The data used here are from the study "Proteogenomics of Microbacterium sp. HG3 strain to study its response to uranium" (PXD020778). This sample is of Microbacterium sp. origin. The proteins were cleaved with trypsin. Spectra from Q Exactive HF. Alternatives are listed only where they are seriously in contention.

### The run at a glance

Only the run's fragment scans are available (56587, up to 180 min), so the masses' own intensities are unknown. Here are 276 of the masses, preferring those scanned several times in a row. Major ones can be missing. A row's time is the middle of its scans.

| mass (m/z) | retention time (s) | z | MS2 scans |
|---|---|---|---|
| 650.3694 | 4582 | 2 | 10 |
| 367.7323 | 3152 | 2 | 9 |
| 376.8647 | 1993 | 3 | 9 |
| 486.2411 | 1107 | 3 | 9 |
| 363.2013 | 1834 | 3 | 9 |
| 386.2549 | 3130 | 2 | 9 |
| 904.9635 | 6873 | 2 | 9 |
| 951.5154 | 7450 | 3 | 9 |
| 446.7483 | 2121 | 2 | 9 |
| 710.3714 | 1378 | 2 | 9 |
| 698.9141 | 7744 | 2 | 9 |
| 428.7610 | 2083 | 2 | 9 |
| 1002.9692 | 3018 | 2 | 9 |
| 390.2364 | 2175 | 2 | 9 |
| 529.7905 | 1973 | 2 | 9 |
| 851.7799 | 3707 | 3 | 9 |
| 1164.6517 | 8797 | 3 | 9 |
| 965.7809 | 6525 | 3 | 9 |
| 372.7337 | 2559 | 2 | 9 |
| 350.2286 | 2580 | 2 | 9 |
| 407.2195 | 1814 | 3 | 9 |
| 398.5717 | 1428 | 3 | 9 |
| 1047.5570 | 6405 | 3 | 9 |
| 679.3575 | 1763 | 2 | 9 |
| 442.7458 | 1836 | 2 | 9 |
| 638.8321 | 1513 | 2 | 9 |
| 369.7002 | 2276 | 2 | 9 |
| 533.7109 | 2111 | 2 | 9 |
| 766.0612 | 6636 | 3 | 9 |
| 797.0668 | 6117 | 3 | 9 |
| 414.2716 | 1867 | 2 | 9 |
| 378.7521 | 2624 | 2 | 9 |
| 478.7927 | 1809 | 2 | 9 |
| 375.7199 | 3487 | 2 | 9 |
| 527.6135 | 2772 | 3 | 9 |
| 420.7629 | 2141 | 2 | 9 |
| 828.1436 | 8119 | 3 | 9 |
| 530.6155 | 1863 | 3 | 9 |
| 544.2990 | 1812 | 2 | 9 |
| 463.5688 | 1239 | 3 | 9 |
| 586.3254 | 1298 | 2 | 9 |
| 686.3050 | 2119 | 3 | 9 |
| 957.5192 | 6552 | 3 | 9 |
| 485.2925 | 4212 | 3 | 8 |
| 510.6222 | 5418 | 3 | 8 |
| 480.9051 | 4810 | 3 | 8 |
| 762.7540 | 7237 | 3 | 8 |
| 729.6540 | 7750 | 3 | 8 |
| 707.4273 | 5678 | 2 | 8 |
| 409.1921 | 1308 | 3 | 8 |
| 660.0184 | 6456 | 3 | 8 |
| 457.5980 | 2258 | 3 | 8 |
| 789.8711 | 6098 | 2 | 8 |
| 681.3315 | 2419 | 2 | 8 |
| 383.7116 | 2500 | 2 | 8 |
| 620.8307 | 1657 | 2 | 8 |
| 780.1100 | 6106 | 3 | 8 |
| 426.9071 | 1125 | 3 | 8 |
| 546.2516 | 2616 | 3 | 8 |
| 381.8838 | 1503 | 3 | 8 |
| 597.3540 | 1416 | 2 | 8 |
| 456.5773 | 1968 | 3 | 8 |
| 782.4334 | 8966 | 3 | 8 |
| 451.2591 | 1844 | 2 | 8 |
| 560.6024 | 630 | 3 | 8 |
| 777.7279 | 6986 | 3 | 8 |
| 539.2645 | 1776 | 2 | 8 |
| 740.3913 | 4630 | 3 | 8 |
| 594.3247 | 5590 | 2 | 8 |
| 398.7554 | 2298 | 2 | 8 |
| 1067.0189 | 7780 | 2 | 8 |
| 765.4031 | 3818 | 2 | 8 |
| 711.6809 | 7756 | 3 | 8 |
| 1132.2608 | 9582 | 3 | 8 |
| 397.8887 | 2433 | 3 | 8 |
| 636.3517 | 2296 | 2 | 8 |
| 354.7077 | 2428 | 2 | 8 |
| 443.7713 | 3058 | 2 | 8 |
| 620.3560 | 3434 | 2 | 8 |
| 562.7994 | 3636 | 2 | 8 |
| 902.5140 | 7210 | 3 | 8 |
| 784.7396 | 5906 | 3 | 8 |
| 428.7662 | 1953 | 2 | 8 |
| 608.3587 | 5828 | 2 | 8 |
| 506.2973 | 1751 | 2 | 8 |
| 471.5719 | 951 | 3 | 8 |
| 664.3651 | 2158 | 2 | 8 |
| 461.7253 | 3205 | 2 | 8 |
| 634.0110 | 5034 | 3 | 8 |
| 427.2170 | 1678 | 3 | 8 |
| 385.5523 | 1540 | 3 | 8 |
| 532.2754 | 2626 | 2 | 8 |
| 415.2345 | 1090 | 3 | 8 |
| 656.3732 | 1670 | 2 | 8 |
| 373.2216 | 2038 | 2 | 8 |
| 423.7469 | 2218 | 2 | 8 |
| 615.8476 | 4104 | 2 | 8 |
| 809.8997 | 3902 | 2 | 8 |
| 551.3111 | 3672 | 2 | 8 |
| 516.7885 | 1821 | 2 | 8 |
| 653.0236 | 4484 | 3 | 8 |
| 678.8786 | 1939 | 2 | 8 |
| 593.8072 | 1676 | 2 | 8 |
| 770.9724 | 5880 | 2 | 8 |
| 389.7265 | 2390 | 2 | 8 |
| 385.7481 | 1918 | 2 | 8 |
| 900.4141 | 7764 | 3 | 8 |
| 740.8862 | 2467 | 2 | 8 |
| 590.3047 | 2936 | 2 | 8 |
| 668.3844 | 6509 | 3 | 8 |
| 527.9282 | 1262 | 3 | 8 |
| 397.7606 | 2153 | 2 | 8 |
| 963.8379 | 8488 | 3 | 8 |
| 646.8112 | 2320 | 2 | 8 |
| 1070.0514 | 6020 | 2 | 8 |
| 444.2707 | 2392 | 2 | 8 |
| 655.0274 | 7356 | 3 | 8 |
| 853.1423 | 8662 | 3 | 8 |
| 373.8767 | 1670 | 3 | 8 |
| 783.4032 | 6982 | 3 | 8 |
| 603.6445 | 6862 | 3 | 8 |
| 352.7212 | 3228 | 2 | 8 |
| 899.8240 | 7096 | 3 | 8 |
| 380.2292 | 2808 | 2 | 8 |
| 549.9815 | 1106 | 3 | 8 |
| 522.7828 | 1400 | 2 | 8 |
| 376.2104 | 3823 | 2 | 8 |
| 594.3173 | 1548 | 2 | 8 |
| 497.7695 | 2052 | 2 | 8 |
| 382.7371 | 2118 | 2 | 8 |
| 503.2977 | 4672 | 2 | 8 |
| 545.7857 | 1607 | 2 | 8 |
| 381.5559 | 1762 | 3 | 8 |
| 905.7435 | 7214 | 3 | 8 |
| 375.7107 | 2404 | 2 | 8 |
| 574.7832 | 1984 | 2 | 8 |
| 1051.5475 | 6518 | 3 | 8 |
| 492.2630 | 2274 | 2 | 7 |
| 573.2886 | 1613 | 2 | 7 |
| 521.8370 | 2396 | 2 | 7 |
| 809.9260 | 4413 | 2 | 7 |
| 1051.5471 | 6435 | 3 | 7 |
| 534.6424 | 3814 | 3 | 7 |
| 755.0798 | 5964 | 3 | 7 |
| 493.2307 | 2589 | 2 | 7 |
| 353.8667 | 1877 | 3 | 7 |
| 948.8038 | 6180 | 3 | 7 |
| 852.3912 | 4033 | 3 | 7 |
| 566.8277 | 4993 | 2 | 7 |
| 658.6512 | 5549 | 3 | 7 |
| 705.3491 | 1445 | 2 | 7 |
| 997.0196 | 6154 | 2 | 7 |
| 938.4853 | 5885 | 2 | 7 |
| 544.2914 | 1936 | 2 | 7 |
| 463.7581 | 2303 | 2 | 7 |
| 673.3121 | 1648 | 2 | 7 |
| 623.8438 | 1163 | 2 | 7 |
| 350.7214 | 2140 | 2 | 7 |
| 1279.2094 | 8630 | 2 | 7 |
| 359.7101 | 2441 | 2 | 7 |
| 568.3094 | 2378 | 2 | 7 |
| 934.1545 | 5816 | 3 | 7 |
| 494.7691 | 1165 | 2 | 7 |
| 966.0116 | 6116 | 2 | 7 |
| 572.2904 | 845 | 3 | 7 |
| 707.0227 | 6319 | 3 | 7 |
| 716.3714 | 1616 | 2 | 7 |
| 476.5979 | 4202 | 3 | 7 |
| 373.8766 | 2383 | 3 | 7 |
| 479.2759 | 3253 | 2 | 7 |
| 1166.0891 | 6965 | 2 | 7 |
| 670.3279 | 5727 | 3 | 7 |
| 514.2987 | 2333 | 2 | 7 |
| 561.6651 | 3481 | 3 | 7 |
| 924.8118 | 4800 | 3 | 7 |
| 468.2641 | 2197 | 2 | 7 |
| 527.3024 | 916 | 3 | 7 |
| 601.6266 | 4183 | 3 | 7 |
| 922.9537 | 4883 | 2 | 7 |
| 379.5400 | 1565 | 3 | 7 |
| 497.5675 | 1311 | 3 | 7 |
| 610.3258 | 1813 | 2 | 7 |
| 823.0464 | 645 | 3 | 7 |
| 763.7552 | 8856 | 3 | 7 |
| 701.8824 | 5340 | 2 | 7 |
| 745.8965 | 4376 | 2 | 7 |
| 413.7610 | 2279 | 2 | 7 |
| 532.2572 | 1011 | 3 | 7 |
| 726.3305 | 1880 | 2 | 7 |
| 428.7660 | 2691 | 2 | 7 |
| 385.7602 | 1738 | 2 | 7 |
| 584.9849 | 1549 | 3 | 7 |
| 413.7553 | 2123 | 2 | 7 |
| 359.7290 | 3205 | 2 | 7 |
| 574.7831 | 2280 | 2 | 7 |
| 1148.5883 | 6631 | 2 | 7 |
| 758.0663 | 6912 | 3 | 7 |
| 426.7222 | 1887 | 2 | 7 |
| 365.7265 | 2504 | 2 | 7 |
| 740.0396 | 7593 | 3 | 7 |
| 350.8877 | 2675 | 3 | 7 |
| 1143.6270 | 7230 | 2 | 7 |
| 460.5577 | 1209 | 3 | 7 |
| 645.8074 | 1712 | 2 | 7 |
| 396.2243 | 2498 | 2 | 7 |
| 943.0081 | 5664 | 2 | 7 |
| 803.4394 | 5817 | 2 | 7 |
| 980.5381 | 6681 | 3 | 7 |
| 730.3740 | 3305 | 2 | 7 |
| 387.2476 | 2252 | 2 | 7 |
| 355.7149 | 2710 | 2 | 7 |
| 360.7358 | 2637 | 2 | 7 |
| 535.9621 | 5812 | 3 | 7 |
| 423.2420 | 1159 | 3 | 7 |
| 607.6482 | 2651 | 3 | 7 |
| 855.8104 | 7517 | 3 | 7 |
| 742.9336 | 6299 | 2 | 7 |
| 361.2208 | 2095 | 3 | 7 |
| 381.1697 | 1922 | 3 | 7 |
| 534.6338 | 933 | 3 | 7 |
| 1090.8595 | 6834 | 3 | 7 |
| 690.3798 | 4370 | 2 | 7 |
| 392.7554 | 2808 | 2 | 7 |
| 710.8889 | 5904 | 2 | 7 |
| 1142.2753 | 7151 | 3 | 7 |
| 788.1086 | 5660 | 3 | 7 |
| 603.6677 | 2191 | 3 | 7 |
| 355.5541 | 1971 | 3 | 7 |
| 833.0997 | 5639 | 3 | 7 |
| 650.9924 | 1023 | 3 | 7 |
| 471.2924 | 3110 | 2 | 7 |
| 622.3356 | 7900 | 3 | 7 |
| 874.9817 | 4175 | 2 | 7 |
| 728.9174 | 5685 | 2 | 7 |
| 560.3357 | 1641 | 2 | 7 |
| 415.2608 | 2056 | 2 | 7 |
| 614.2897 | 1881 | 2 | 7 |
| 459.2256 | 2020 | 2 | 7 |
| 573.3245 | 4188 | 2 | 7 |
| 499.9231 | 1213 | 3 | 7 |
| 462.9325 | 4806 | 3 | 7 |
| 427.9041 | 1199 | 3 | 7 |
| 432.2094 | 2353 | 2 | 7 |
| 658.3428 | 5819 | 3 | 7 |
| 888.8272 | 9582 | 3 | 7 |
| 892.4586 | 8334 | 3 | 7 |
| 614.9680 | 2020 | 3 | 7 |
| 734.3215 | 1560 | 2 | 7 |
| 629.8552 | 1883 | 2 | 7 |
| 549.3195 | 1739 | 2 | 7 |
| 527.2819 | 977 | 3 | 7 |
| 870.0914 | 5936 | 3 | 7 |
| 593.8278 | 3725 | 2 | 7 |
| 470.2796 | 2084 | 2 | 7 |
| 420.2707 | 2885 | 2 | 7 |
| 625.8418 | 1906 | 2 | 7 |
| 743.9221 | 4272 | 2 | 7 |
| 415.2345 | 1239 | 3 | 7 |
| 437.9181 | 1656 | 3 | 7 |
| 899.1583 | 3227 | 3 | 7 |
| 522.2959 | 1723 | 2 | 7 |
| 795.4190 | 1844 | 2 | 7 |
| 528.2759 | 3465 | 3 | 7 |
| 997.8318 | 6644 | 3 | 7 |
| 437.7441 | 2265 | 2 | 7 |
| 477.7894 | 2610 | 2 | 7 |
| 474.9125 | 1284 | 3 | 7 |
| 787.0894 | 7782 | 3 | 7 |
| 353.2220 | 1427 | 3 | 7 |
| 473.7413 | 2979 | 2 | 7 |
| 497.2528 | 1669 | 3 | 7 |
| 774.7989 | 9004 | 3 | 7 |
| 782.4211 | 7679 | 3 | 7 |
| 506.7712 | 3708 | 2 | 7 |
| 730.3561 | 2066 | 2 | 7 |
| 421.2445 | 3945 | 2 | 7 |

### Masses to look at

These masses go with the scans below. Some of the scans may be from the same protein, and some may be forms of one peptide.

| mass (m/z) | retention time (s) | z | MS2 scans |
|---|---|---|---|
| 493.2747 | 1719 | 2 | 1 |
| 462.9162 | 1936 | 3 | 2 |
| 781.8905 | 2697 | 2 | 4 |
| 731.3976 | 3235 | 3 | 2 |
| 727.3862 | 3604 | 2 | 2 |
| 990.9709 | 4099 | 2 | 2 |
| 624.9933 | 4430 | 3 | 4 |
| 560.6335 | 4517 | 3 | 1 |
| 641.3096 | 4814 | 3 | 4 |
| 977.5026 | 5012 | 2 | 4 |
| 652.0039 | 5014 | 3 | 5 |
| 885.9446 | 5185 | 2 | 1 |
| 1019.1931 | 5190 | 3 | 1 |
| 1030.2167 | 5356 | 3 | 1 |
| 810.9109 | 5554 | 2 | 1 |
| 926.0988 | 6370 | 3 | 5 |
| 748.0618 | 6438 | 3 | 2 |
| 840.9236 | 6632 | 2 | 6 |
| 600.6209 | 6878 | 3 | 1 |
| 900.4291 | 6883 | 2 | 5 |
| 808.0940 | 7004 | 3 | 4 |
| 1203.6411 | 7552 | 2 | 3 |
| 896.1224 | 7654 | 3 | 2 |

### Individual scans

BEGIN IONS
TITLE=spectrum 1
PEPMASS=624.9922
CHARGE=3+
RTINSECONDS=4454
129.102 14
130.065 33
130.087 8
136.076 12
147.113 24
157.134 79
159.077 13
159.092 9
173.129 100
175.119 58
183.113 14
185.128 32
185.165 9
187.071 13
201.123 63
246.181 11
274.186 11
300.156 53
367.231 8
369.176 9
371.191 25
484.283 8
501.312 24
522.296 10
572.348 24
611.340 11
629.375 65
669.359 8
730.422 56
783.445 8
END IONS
First choice: ALDALSLSGDEATGANIVR
Confidence: confident
Explained peaks: 157.134 (a2+), 159.077 (internal TG), 173.129 (internal LS-CO), 175.119 (y1+), 183.113 (internal LS-H2O), 185.128 (b2+), 187.071 (internal DA), 201.123 (internal LS), 274.186 (y2+), 300.156 (b3+), 371.191 (b4+), 484.283 (b5+), 501.312 (y4+), 572.348 (y5+), 629.375 (y6+), 730.422 (y7+), 783.445 (y8-H2O+)

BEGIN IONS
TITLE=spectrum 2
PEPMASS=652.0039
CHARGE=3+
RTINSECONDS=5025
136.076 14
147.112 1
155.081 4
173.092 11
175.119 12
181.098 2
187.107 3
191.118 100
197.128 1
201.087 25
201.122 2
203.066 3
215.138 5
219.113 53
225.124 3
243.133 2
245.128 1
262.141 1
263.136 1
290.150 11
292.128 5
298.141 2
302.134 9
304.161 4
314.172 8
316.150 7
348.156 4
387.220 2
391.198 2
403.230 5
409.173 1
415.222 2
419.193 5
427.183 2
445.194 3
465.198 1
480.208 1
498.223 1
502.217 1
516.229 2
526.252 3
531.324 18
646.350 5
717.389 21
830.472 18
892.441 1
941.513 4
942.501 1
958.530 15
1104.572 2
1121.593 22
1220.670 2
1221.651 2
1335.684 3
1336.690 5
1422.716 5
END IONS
First choice: AFAELSDVYQIADKVER
Confidence: confident
Explained peaks: 136.076 (Imm-Y), 173.092 (internal AE-CO), 175.119 (y1+), 191.118 (a2+), 201.087 (internal AE), 201.122 (internal LS), 203.066 (internal SD), 215.138 (internal EL-CO), 219.113 (b2+), 225.124 (internal EL-H2O), 243.133 (internal EL), 290.150 (b3+), 292.128 (internal YQ), 298.141 (internal LSD-H2O), 302.134 (internal SDV), 304.161 (y2+), 314.172 (internal AEL), 316.150 (internal LSD), 348.156 (internal FAE), 391.198 (a4+), 403.230 (y3+), 415.222 (internal LSDV), 419.193 (b4+), 445.194 (internal ELSD), 465.198 (internal SDVY), 531.324 (y4+), 646.350 (y5+), 717.389 (y6+), 830.472 (y7+), 941.513 (y8-NH3+), 958.530 (y8+), 1104.572 (y9-NH3+), 1121.593 (y9+), 1220.670 (y10+), 1335.684 (y11+), 1422.716 (y12+)

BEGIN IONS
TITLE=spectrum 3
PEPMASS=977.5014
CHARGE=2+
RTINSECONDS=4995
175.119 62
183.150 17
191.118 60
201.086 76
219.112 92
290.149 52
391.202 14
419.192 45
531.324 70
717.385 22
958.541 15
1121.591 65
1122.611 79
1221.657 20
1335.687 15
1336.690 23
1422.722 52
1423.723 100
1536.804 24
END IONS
Same neutral mass as scan 2, at another charge. Recurring here: scan 2's b4+, y1+, y4+, y6+, y8+, y9+, y11+ and y12+.
First choice: AFAELSDVYQIADKVER
Confidence: confident
Explained peaks: 175.119 (y1+), 191.118 (a2+), 201.086 (internal AE), 219.112 (b2+), 290.149 (b3+), 419.192 (b4+), 531.324 (y4+), 717.385 (y6+), 958.541 (y8+), 1121.591 (y9+), 1335.687 (y11+), 1336.690 (y11+ M+1), 1422.722 (y12+)

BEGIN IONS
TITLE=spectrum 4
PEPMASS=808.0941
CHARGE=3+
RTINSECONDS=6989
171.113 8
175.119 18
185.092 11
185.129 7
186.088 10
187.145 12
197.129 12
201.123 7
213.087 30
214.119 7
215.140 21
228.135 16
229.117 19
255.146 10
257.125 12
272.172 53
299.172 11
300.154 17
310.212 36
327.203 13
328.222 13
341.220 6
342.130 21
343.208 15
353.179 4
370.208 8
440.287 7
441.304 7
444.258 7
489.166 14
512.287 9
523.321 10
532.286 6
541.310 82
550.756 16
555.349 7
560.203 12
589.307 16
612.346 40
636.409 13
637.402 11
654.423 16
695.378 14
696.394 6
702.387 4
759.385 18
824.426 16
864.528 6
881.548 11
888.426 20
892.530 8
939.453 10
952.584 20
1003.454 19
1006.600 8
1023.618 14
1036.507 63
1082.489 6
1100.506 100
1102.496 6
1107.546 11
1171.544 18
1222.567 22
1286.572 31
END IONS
First choice: LTILNVLNAAIDAPDEM[+15.9949]APTAPR
Confidence: confident
Explained peaks: 175.119 (y1+), 185.092 (internal PD-CO), 185.129 (internal AI), 186.088 (internal NA), 187.145 (a2+), 197.129 (b2-H2O+), 201.123 (internal ID-CO), 213.087 (internal PD), 214.119 (y4-NH3++), 215.140 (b2+), 228.135 (internal LN), 229.117 (internal ID), 255.146 (y2-NH3+), 257.125 (internal NAA), 272.172 (y2+), 299.172 (internal LNA), 300.154 (internal AID), 310.212 (b3-H2O+), 327.203 (internal LNV), 328.222 (b3+), 341.220 (internal ILN), 342.130 (internal PDE), 343.208 (y3+), 370.208 (internal LNAA), 440.287 (internal ILNV), 441.304 (b4+), 444.258 (y4+), 489.166 (internal PDEM[+15.9949]), 541.310 (y5+), 550.756 (y10++), 555.349 (b5+), 560.203 (internal PDEM[+15.9949]A), 612.346 (y6+), 636.409 (b6-H2O+), 654.423 (b6+), 759.385 (y7+), 824.426 (y8-CH4SO+), 864.528 (b8-NH3+), 881.548 (b8+), 888.426 (y8+), 939.453 (y9-CH4SO+), 952.584 (b9+), 1003.454 (y9+), 1006.600 (b10-NH3+), 1023.618 (b10+), 1036.507 (y10-CH4SO+), 1082.489 (y10-H2O+), 1100.506 (y10+), 1107.546 (y11-CH4SO+), 1171.544 (y11+), 1222.567 (y12-CH4SO+), 1286.572 (y12+)

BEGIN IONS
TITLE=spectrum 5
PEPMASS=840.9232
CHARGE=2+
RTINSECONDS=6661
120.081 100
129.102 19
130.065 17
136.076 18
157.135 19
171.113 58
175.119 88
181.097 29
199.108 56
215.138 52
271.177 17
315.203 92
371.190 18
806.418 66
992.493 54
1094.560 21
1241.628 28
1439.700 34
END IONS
First choice: unidentified

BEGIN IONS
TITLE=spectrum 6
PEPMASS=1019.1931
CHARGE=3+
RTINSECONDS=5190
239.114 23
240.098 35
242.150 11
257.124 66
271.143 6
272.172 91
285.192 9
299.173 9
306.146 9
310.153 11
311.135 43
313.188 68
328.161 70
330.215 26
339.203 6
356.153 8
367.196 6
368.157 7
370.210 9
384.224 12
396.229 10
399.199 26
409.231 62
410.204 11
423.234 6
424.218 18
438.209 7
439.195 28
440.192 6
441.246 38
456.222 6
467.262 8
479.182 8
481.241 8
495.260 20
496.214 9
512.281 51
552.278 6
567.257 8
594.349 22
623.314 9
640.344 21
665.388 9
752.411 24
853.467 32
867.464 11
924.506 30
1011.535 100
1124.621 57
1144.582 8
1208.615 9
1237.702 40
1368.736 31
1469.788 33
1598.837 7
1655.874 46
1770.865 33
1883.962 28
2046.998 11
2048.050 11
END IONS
First choice: LAQQAQGAVAAYLDGETMLLSATSAGKHPR
Confidence: confident
Explained peaks: 242.150 (internal AVA), 257.124 (internal QQ), 272.172 (y2+), 285.192 (a3+), 299.173 (internal GAVA), 306.146 (internal AAY), 313.188 (b3+), 328.161 (internal AQQ), 399.199 (internal AQQA), 409.231 (y3+), 423.234 (b4-H2O+), 424.218 (b4-NH3+), 441.246 (b4+), 456.222 (internal QQAQ), 495.260 (b5-NH3+), 512.281 (b5+), 594.349 (y5+), 623.314 (b6-NH3+), 640.344 (b6+), 665.388 (y6+), 752.411 (y7+), 853.467 (y8+), 867.464 (b9+), 924.506 (y9+), 1011.535 (y10+), 1124.621 (y11+), 1144.582 (y22++), 1208.615 (y24++), 1237.702 (y12+), 1368.736 (y13+), 1469.788 (y14+), 1598.837 (y15+), 1655.874 (y16+), 1770.865 (y17+), 1883.962 (y18+), 2046.998 (y19+)

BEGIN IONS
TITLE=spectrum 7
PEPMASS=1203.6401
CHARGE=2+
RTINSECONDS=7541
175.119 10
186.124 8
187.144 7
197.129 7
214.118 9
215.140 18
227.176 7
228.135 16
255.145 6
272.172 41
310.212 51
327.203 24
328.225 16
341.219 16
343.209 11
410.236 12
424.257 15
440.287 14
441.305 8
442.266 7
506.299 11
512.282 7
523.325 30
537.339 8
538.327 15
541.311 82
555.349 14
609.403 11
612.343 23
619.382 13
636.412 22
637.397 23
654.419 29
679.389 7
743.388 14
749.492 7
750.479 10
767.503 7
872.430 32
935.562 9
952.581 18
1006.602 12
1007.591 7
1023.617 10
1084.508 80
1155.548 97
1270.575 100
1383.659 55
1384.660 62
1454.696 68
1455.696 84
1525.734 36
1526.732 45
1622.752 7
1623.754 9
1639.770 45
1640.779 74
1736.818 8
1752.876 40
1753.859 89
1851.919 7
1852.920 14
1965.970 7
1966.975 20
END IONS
Compared with scan 4, the neutral mass is about 15.99 Da lighter. Shared peaks include scan 4's b6+, b9+, b10+, y1+, y2+, y3+, y5+ and y6+. Shifted by that mass: that scan's y7+ to 743.388, y8+ to 872.430, y10+ to 1084.508, y11+ to 1155.548, y12+ to 1270.575.
First choice: LTILNVLNAAIDAPDEMAPTAPR
Confidence: confident
Explained peaks: 175.119 (y1+), 186.124 (internal NV-CO), 187.144 (a2+), 197.129 (b2-H2O+), 214.118 (internal NV), 215.140 (b2+), 227.176 (internal IL), 228.135 (internal LN), 255.145 (y2-NH3+), 272.172 (y2+), 310.212 (b3-H2O+), 327.203 (internal LNV), 328.225 (b3+), 341.219 (internal ILN), 343.209 (y3+), 440.287 (internal ILNV), 441.305 (b4+), 442.266 (internal TILN), 537.339 (b5-H2O+), 538.327 (b5-NH3+), 541.311 (y5+), 555.349 (b5+), 612.343 (y6+), 636.412 (b6-H2O+), 637.397 (b6-NH3+), 654.419 (b6+), 743.388 (y7+), 749.492 (b7-H2O+), 750.479 (b7-NH3+), 767.503 (b7+), 872.430 (y8+), 935.562 (b9-NH3+), 952.581 (b9+), 1006.602 (b10-NH3+), 1023.617 (b10+), 1084.508 (y10+), 1155.548 (y11+), 1270.575 (y12+), 1383.659 (y13+), 1384.660 (y13+ M+1), 1454.696 (y14+), 1455.696 (y14+ M+1), 1525.734 (y15+), 1526.732 (y15+ M+1), 1622.752 (y16-NH3+), 1623.754 (y16-NH3+ M+1), 1639.770 (y16+), 1640.779 (y16+ M+1), 1752.876 (y17+), 1851.919 (y18+), 1852.920 (y18+ M+1), 1965.970 (y19+)

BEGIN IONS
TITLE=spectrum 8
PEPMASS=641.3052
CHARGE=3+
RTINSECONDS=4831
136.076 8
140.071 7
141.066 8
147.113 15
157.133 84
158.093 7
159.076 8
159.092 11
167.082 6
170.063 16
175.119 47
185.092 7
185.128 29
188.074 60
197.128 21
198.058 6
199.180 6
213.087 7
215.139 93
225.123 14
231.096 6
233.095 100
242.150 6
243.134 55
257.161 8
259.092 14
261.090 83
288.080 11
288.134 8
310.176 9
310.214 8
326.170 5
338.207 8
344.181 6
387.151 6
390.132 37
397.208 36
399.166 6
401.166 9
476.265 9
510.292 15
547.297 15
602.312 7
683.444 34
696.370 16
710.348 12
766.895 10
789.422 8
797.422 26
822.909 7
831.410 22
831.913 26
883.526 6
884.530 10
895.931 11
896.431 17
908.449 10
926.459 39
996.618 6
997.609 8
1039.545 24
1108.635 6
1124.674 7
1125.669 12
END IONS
First choice: MEELTDEERELAAMVR
Confidence: confident
Explained peaks: 158.093 (y1-NH3+), 175.119 (y1+), 233.095 (a2+), 257.161 (y2-NH3+), 261.090 (b2+), 326.170 (internal ELT-H2O), 344.181 (internal ELT), 390.132 (b3+), 476.265 (y4+), 547.297 (y5+), 602.312 (y10++), 710.348 (y12++), 766.895 (y13++), 789.422 (y7+), 831.410 (y14++), 831.913 (y14++ M+1), 895.931 (y15++), 896.431 (y15++ M+1)
Another precursor seems to contribute: ELIETWISYK, 2+, precursor 641.34. Ions: 147.113 (y1+), 243.134 (b2+), 310.176 (y2+), 397.208 (y3+), 510.292 (y4+), 696.370 (y5+), 797.422 (y6+), 926.459 (y7+), 1039.545 (y8+)

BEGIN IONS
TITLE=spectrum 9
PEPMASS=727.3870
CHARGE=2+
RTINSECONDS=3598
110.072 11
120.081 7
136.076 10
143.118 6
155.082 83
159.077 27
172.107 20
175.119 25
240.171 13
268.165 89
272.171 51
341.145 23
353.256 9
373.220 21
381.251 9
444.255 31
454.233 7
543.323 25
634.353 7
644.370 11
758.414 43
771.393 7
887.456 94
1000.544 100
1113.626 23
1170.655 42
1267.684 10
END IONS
First choice: DAPGLLENTVATPR
Confidence: confident
Explained peaks: 155.082 (internal PG), 159.077 (a2+), 175.119 (y1+), 268.165 (internal PGL), 272.171 (y2+), 341.145 (b4+), 373.220 (y3+), 381.251 (internal PGLL), 444.255 (y4+), 454.233 (b5+), 543.323 (y5+), 634.353 (y12++), 644.370 (y6+), 758.414 (y7+), 887.456 (y8+), 1000.544 (y9+), 1113.626 (y10+), 1170.655 (y11+)

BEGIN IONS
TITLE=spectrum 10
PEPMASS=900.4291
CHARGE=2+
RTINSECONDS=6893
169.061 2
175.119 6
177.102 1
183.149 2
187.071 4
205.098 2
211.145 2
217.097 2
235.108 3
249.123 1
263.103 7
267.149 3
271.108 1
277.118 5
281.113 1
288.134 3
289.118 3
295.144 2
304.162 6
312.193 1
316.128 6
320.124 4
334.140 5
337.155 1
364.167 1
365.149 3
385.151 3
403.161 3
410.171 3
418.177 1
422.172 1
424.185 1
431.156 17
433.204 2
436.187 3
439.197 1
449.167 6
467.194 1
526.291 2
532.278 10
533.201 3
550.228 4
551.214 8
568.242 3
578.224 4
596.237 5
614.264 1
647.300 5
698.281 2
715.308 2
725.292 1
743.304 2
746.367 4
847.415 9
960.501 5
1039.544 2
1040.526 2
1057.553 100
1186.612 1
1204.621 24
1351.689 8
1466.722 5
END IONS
First choice: EGFDFFPLTVDVEER
Confidence: confident
Explained peaks: 169.061 (b2-H2O+), 175.119 (y1+), 177.102 (internal GF-CO), 183.149 (internal PL-CO), 187.071 (b2+), 205.098 (internal GF), 211.145 (internal PL), 235.108 (internal FD-CO), 263.103 (internal FD), 267.149 (internal FF-CO), 295.144 (internal FF), 304.162 (y2+), 312.193 (internal PLT), 316.128 (b3-H2O+), 320.124 (internal GFD), 334.140 (b3+), 410.171 (internal FDF), 431.156 (b4-H2O+), 433.204 (y3+), 449.167 (b4+), 467.194 (internal GFDF), 526.291 (internal PLTVD), 532.278 (y4+), 568.242 (a5+), 578.224 (b5-H2O+), 596.237 (b5+), 647.300 (y5+), 715.308 (a6+), 725.292 (b6-H2O+), 743.304 (b6+), 746.367 (y6+), 847.415 (y7+), 960.501 (y8+), 1039.544 (y9-H2O+), 1040.526 (y9-NH3+), 1057.553 (y9+), 1186.612 (y10-H2O+), 1204.621 (y10+), 1351.689 (y11+), 1466.722 (y12+)

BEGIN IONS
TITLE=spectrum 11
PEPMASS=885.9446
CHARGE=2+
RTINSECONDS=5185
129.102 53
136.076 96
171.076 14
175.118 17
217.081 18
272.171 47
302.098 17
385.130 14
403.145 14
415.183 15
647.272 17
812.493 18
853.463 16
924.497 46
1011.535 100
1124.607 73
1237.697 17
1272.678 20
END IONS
Relative to scan 6, the neutral mass is about 1284.68 Da lighter. The peaks in common include scan 6's y2+, y8+, y9+, y10+, y11+ and y12+.
First choice: DGETMLLSATSAGKHPR
Confidence: confident
Explained peaks: 175.118 (y1+), 272.171 (y2+), 302.098 (b3+), 385.130 (b4-H2O+), 403.145 (b4+), 647.272 (b6+), 853.463 (y8+), 924.497 (y9+), 1011.535 (y10+), 1124.607 (y11+), 1237.697 (y12+)

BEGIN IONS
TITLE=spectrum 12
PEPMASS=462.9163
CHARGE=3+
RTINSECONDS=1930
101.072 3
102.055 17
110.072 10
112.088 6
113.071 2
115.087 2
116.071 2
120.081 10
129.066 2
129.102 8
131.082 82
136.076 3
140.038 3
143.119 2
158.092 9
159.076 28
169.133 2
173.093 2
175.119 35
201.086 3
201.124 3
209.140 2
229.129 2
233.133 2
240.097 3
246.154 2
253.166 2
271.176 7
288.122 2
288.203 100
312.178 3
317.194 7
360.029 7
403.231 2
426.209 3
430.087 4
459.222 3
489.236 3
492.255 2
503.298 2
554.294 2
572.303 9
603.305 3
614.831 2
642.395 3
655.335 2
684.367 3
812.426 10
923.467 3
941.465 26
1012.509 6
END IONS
First choice: SAEQLRVEADLR
Confidence: confident
Explained peaks: 101.072 (Imm-Q), 102.055 (Imm-E), 112.088 (Imm-R-NH3), 131.082 (a2+), 158.092 (y1-NH3+), 159.076 (b2+), 173.093 (internal AE-CO), 175.119 (y1+), 201.086 (internal AE), 271.176 (y2-NH3+), 288.122 (b3+), 288.203 (y2+), 403.231 (y3+), 603.305 (y5+), 614.831 (y10++), 684.367 (y6-H2O+)

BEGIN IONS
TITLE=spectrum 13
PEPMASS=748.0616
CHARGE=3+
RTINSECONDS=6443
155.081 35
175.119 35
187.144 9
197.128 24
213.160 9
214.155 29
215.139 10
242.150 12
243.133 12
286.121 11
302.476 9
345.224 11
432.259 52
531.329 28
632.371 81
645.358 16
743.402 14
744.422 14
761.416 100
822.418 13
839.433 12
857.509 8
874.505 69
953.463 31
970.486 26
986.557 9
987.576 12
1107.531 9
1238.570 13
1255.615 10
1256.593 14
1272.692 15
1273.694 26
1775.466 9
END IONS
First choice: QLLFEHAMPGMLLETVSGIR
Confidence: confident
Explained peaks: 155.081 (internal PG), 175.119 (y1+), 214.155 (a2+), 215.139 (internal LE-CO), 242.150 (b2+), 243.133 (internal LE), 286.121 (internal MPG), 345.224 (y3+), 432.259 (y4+), 531.329 (y5+), 632.371 (y6+), 743.402 (y7-H2O+), 761.416 (y7+), 822.418 (b7-NH3+), 839.433 (b7+), 874.505 (y8+), 953.463 (b8-NH3+), 970.486 (b8+), 987.576 (y9+), 1107.531 (b10-NH3+), 1238.570 (b11-NH3+), 1255.615 (b11+), 1272.692 (y12+)

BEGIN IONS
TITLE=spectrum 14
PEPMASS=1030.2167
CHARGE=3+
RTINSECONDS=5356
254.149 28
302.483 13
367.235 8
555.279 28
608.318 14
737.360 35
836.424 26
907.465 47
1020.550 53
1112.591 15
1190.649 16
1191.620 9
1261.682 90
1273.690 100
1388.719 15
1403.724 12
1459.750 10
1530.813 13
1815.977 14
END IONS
First choice: TVLAVDVGHGQLAPSIAADPGVIAVEGYNVR
Confidence: fairly confident
Explained peaks: 254.149 (internal PGV), 367.235 (b4-H2O+), 555.279 (internal PSIAAD), 608.318 (y5+), 737.360 (y6+), 836.424 (y7+), 907.465 (y8+), 1020.550 (y9+), 1190.649 (b12+), 1261.682 (b13+), 1273.690 (y12+), 1388.719 (y13+), 1459.750 (y14+), 1530.813 (y15+), 1815.977 (b19+)

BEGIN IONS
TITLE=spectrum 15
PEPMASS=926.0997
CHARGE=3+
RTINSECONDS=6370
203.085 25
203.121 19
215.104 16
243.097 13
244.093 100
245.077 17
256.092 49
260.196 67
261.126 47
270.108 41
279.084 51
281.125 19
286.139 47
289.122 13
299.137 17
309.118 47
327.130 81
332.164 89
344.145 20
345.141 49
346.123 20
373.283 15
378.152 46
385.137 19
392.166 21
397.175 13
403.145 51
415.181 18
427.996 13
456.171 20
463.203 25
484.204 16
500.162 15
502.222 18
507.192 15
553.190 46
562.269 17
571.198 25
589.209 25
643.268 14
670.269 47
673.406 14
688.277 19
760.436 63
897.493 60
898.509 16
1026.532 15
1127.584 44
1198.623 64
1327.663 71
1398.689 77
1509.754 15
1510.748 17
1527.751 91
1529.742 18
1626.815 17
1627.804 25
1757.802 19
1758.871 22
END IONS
First choice: ADGTEDVAIM[+15.9949]MVEAEATEHSWNLIK
Confidence: tentative
Alternatives: ADGTEDVAIMM[+15.9949]VEAEATEHSWNLIK (tentative)
The site of the modification is ambiguous.
Explained peaks, taking the likeliest candidate: 215.104 (internal DV), 244.093 (b3+), 245.077 (internal ED), 260.196 (y2+), 261.126 (internal IM[+15.9949]), 279.084 (internal M[+15.9949]M), 286.139 (internal DVA), 327.130 (b4-H2O+), 332.164 (internal AIM[+15.9949]), 344.145 (internal EDV), 345.141 (b4+), 346.123 (internal TED), 373.283 (y3+), 378.152 (internal M[+15.9949]MV), 392.166 (internal IM[+15.9949]M), 403.145 (internal DGTE), 415.181 (internal EDVA), 456.171 (b5-H2O+), 463.203 (internal AIM[+15.9949]M), 507.192 (internal M[+15.9949]MVE), 571.198 (b6-H2O+), 589.209 (b6+), 670.269 (b7-H2O+), 673.406 (y5+), 688.277 (b7+), 760.436 (y6+), 897.493 (y7+), 1026.532 (y8+), 1127.584 (y9+), 1198.623 (y10+), 1327.663 (y11+), 1398.689 (y12+), 1527.751 (y13+), 1626.815 (y14+), 1627.804 (y14+ M+1)

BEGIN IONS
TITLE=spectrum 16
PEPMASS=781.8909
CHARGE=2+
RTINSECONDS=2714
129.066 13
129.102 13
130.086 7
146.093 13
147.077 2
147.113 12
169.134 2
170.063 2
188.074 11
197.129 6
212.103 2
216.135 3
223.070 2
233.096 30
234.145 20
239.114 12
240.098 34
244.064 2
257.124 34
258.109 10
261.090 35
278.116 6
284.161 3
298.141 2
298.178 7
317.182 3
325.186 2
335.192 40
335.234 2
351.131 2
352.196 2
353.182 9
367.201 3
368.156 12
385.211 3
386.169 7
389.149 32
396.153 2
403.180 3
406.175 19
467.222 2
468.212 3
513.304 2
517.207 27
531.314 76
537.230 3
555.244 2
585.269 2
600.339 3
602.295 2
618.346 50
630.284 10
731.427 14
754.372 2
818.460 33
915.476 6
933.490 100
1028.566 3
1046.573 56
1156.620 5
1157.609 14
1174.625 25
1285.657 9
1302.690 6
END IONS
First choice: MEQQIDSLSPVTSK
Confidence: confident
Explained peaks: 129.102 (y1-H2O+), 130.086 (y1-NH3+), 147.113 (y1+), 169.134 (internal PV-CO), 197.129 (internal PV), 216.135 (y2-H2O+), 233.096 (a2+), 234.145 (y2+), 240.098 (internal EQ-H2O), 257.124 (internal QQ), 258.109 (internal EQ), 261.090 (b2+), 284.161 (internal SPV), 298.178 (internal LSP), 317.182 (y3-H2O+), 335.192 (y3+), 368.156 (internal EQQ-H2O), 385.211 (internal SLSP), 386.169 (internal EQQ), 389.149 (b3+), 403.180 (internal DSLS), 513.304 (y5-H2O+), 517.207 (b4+), 531.314 (y5+), 600.339 (y6-H2O+), 618.346 (y6+), 731.427 (y7+), 818.460 (y8+), 915.476 (y9-H2O+), 933.490 (y9+), 1028.566 (y10-H2O+), 1046.573 (y10+), 1156.620 (y11-H2O+), 1157.609 (y11-NH3+), 1174.625 (y11+), 1285.657 (y12-NH3+), 1302.690 (y12+)

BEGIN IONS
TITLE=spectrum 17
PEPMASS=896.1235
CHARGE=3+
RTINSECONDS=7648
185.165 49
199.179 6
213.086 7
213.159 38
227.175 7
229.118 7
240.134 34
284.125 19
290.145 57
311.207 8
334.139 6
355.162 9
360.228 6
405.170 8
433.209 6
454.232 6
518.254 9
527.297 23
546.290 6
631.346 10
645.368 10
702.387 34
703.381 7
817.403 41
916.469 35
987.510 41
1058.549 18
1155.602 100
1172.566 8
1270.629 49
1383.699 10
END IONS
First choice: IVFADVEEDTALIDPAAVDALIDDR
Confidence: confident
Explained peaks: 185.165 (a2+), 199.179 (internal LI-CO), 213.086 (internal DP), 213.159 (b2+), 227.175 (internal LI), 229.118 (internal VE), 240.134 (internal PAA), 284.125 (internal DPA), 290.145 (y2+), 334.139 (internal FAD), 355.162 (internal DPAA), 360.228 (b3+), 405.170 (y3+), 433.209 (internal VFAD), 454.232 (internal PAAVD), 518.254 (y4+), 546.290 (b5+), 631.346 (y5+), 645.368 (b6+), 702.387 (y6+), 817.403 (y7+), 916.469 (y8+), 987.510 (y9+), 1058.549 (y10+), 1155.602 (y11+), 1172.566 (b11-H2O+), 1270.629 (y12+), 1383.699 (y13+)

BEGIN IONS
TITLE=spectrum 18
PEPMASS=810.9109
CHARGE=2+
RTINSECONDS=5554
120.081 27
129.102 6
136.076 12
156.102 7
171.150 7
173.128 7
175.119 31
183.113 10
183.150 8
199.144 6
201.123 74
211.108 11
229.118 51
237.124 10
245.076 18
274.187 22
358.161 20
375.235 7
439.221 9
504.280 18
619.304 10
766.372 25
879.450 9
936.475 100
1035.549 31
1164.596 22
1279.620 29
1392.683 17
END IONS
First choice: EVLDEVGLFDESIR
Confidence: confident
Explained peaks: 120.081 (Imm-F), 175.119 (y1+), 201.123 (a2+), 211.108 (b2-H2O+), 229.118 (b2+), 245.076 (internal DE), 358.161 (internal LDE), 375.235 (y3+), 439.221 (b4-H2O+), 504.280 (y4+), 619.304 (y5+), 766.372 (y6+), 879.450 (y7+), 936.475 (y8+), 1035.549 (y9+), 1164.596 (y10+), 1279.620 (y11+), 1392.683 (y12+)

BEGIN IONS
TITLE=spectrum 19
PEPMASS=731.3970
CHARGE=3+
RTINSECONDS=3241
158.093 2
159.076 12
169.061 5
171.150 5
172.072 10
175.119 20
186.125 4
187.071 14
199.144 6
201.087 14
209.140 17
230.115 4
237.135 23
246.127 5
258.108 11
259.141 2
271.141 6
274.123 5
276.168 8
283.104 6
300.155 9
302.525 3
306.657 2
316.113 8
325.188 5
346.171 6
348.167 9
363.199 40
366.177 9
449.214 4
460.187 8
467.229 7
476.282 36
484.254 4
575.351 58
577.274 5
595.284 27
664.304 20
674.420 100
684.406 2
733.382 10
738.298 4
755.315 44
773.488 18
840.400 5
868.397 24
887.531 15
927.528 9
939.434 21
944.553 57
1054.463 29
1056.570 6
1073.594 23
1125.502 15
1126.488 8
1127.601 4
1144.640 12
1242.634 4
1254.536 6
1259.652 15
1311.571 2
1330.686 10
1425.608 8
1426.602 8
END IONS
First choice: unidentified

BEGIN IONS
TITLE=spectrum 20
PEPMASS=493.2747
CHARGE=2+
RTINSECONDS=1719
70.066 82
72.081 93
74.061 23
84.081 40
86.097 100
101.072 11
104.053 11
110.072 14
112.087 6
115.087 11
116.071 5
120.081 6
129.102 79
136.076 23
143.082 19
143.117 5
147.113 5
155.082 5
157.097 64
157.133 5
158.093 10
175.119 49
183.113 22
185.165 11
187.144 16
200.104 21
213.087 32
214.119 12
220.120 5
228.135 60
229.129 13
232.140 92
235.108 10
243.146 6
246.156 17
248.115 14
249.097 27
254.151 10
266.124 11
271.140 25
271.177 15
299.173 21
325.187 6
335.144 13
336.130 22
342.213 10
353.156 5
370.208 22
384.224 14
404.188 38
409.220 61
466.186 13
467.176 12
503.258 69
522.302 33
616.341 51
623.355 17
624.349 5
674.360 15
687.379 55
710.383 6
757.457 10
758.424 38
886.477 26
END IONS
First choice: VGAAALVGDGR
Confidence: confident
Explained peaks: 72.081 (Imm-V), 86.097 (Imm-L/I), 112.087 (Imm-R-NH3), 115.087 (internal AA-CO), 129.102 (a2+), 143.082 (internal AA), 157.097 (b2+), 158.093 (y1-NH3+), 175.119 (y1+), 200.104 (internal GAA), 214.119 (internal AAA), 228.135 (b3+), 232.140 (y2+), 271.140 (internal GAAA), 271.177 (a4+), 299.173 (b4+), 342.213 (a5+), 370.208 (b5+), 404.188 (y4+), 503.258 (y5+), 616.341 (y6+), 687.379 (y7+), 758.424 (y8+), 886.477 (y10+)
Another precursor seems to contribute: QHSMPDASTIYAR, 3+, precursor 492.90. Ions: 246.156 (y2+), 266.124 (b2+), 353.156 (b3+), 409.220 (y3+), 522.302 (y4+), 623.355 (y5+), 710.383 (y6+)

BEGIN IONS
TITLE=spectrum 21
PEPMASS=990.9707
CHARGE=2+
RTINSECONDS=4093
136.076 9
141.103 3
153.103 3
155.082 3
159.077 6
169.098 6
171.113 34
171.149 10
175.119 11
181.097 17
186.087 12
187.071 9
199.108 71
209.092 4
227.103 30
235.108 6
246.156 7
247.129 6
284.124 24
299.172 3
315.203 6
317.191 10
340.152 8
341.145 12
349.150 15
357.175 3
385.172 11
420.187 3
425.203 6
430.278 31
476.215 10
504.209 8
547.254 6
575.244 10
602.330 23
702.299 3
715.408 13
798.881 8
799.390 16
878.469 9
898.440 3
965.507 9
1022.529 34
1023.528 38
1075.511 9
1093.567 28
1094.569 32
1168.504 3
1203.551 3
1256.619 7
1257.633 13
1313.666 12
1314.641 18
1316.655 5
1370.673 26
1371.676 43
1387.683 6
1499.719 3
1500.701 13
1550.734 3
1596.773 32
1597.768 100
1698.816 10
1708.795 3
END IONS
First choice: GEPTPEGGYAGSYIGDLAAR
Confidence: confident
Explained peaks: 136.076 (Imm-Y), 159.077 (a2+), 175.119 (y1+), 187.071 (b2+), 246.156 (y2+), 284.124 (b3+), 317.191 (y3+), 341.145 (internal PEGG), 349.150 (internal GGYA), 357.175 (a4+), 385.172 (b4+), 425.203 (internal EPTP), 430.278 (y4+), 504.209 (internal PEGGY), 575.244 (internal PEGGYA), 602.330 (y6+), 715.408 (y7+), 798.881 (y16++), 878.469 (y8+), 965.507 (y9+), 1022.529 (y10+), 1023.528 (y10+ M+1), 1093.567 (y11+), 1094.569 (y11+ M+1), 1256.619 (y12+), 1313.666 (y13+), 1370.673 (y14+), 1499.719 (y15+), 1596.773 (y16+)

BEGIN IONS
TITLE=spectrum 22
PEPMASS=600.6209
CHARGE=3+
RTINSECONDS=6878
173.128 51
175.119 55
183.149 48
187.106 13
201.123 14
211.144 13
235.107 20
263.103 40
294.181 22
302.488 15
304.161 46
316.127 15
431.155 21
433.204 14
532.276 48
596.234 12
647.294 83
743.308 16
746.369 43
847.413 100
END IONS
Same neutral mass as scan 10, in a different charge state and at about the same time. Shared peaks include scan 10's b6+, y1+, y2+, y3+, y4+, y5+, y6+ and y7+.
First choice: EGFDFFPLTVDVEER
Confidence: confident
Explained peaks: 173.128 (internal TV-CO), 175.119 (y1+), 183.149 (internal PL-CO), 201.123 (internal TV), 211.144 (internal PL), 235.107 (internal FD-CO), 263.103 (internal FD), 304.161 (y2+), 316.127 (b3-H2O+), 431.155 (b4-H2O+), 433.204 (y3+), 532.276 (y4+), 596.234 (b5+), 647.294 (y5+), 743.308 (b6+), 746.369 (y6+), 847.413 (y7+)

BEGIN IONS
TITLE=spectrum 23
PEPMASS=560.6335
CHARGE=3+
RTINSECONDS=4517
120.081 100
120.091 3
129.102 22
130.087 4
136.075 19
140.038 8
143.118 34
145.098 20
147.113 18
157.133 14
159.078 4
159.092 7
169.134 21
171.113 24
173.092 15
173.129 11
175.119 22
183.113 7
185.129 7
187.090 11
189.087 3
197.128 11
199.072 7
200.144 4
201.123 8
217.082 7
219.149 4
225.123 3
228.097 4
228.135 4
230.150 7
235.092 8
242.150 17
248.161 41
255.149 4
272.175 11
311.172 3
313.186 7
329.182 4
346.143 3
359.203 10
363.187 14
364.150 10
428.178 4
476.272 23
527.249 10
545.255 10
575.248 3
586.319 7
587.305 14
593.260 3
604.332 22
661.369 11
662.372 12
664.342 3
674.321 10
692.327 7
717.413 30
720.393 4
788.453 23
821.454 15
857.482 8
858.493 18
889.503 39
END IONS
First choice: VAGTSEFVTAIQLDTK
Confidence: confident
Explained peaks: 120.081 (Imm-F), 129.102 (y1-H2O+), 130.087 (y1-NH3+), 143.118 (a2+), 147.113 (y1+), 157.133 (internal AI-CO), 159.078 (internal GT), 171.113 (b2+), 173.092 (y3-H2O++), 173.129 (internal VT-CO), 183.113 (internal VT-H2O), 185.129 (internal AI), 189.087 (internal TS), 199.072 (internal SE-H2O), 201.123 (internal VT), 217.082 (internal SE), 228.135 (b3+), 230.150 (y2-H2O+), 242.150 (internal IQ), 248.161 (y2+), 311.172 (b4-H2O+), 313.186 (internal AIQ), 329.182 (b4+), 346.143 (internal SEF-H2O), 363.187 (y3+), 364.150 (internal SEF), 476.272 (y4+), 527.249 (b6-H2O+), 545.255 (b6+), 586.319 (y5-H2O+), 587.305 (y5-NH3+), 604.332 (y5+), 674.321 (b7-H2O+), 692.327 (b7+), 717.413 (y6+), 788.453 (y7+), 889.503 (y8+)

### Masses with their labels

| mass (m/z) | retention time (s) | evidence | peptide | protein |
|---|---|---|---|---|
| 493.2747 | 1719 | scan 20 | VGAAALVGDGR | Cytidine deaminase (A0AAD3ZY65) |
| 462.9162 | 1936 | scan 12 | SAEQLRVEADLR | a variant or close relative of GMP synthase (A0ACD4B4I4) |
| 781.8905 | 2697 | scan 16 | MEQQIDSLSPVTSK | pnp |
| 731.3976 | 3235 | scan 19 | not assigned | - |
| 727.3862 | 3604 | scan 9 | DAPGLLENTVATPR | - |
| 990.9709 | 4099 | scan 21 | GEPTPEGGYAGSYIGDLAAR | - |
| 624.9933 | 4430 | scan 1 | ALDALSLSGDEATGANIVR | - |
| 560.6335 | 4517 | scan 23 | VAGTSEFVTAIQLDTK | pnp |
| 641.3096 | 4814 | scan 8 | MEELTDEERELAAMVR | - |
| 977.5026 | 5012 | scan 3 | AFAELSDVYQIADKVER | pnp |
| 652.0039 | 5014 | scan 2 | AFAELSDVYQIADKVER | pnp |
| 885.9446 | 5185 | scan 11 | DGETMLLSATSAGKHPR | pnp |
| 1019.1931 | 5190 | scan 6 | LAQQAQGAVAAYLDGETMLLSATSAGKHPR | pnp |
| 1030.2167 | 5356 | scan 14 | TVLAVDVGHGQLAPSIAADPGVIAVEGYNVR | - |
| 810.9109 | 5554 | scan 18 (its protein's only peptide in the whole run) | EVLDEVGLFDESIR | Glycosyltransferase family 2 protein (A0AAJ5SHZ4) (rests on one peptide) |
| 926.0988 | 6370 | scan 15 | ADGTEDVAIM[+15.9949]MVEAEATEHSWNLIK (site uncertain) | - |
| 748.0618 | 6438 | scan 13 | QLLFEHAMPGMLLETVSGIR | Cytidine deaminase (A0AAD3ZY65) |
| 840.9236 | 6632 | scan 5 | not assigned | - |
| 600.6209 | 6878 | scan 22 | EGFDFFPLTVDVEER | pnp |
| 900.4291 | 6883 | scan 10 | EGFDFFPLTVDVEER | pnp |
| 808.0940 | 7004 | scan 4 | LTILNVLNAAIDAPDEM[+15.9949]APTAPR | pnp |
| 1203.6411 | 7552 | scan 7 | LTILNVLNAAIDAPDEMAPTAPR | pnp |
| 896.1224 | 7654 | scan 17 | IVFADVEEDTALIDPAAVDALIDDR | - |

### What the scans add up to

- Scans 2, 3, 4, 6, 7, 10, 11, 16, 22 and 23: 7 peptides of Polyribonucleotide nucleotidyltransferase (pnp, A0A4Y4B6L8, Microbacterium maritypicum). These scans cover residues 30-74, 286-302, 402-415, 540-555 and 576-598 of its 758 residues.
- Scans 13 and 20: 2 peptides of Cytidine deaminase (F6W70_15160, A0AAD3ZY65, Microbacterium maritypicum). These scans cover residues 31-41 and 96-115 of its 134 residues.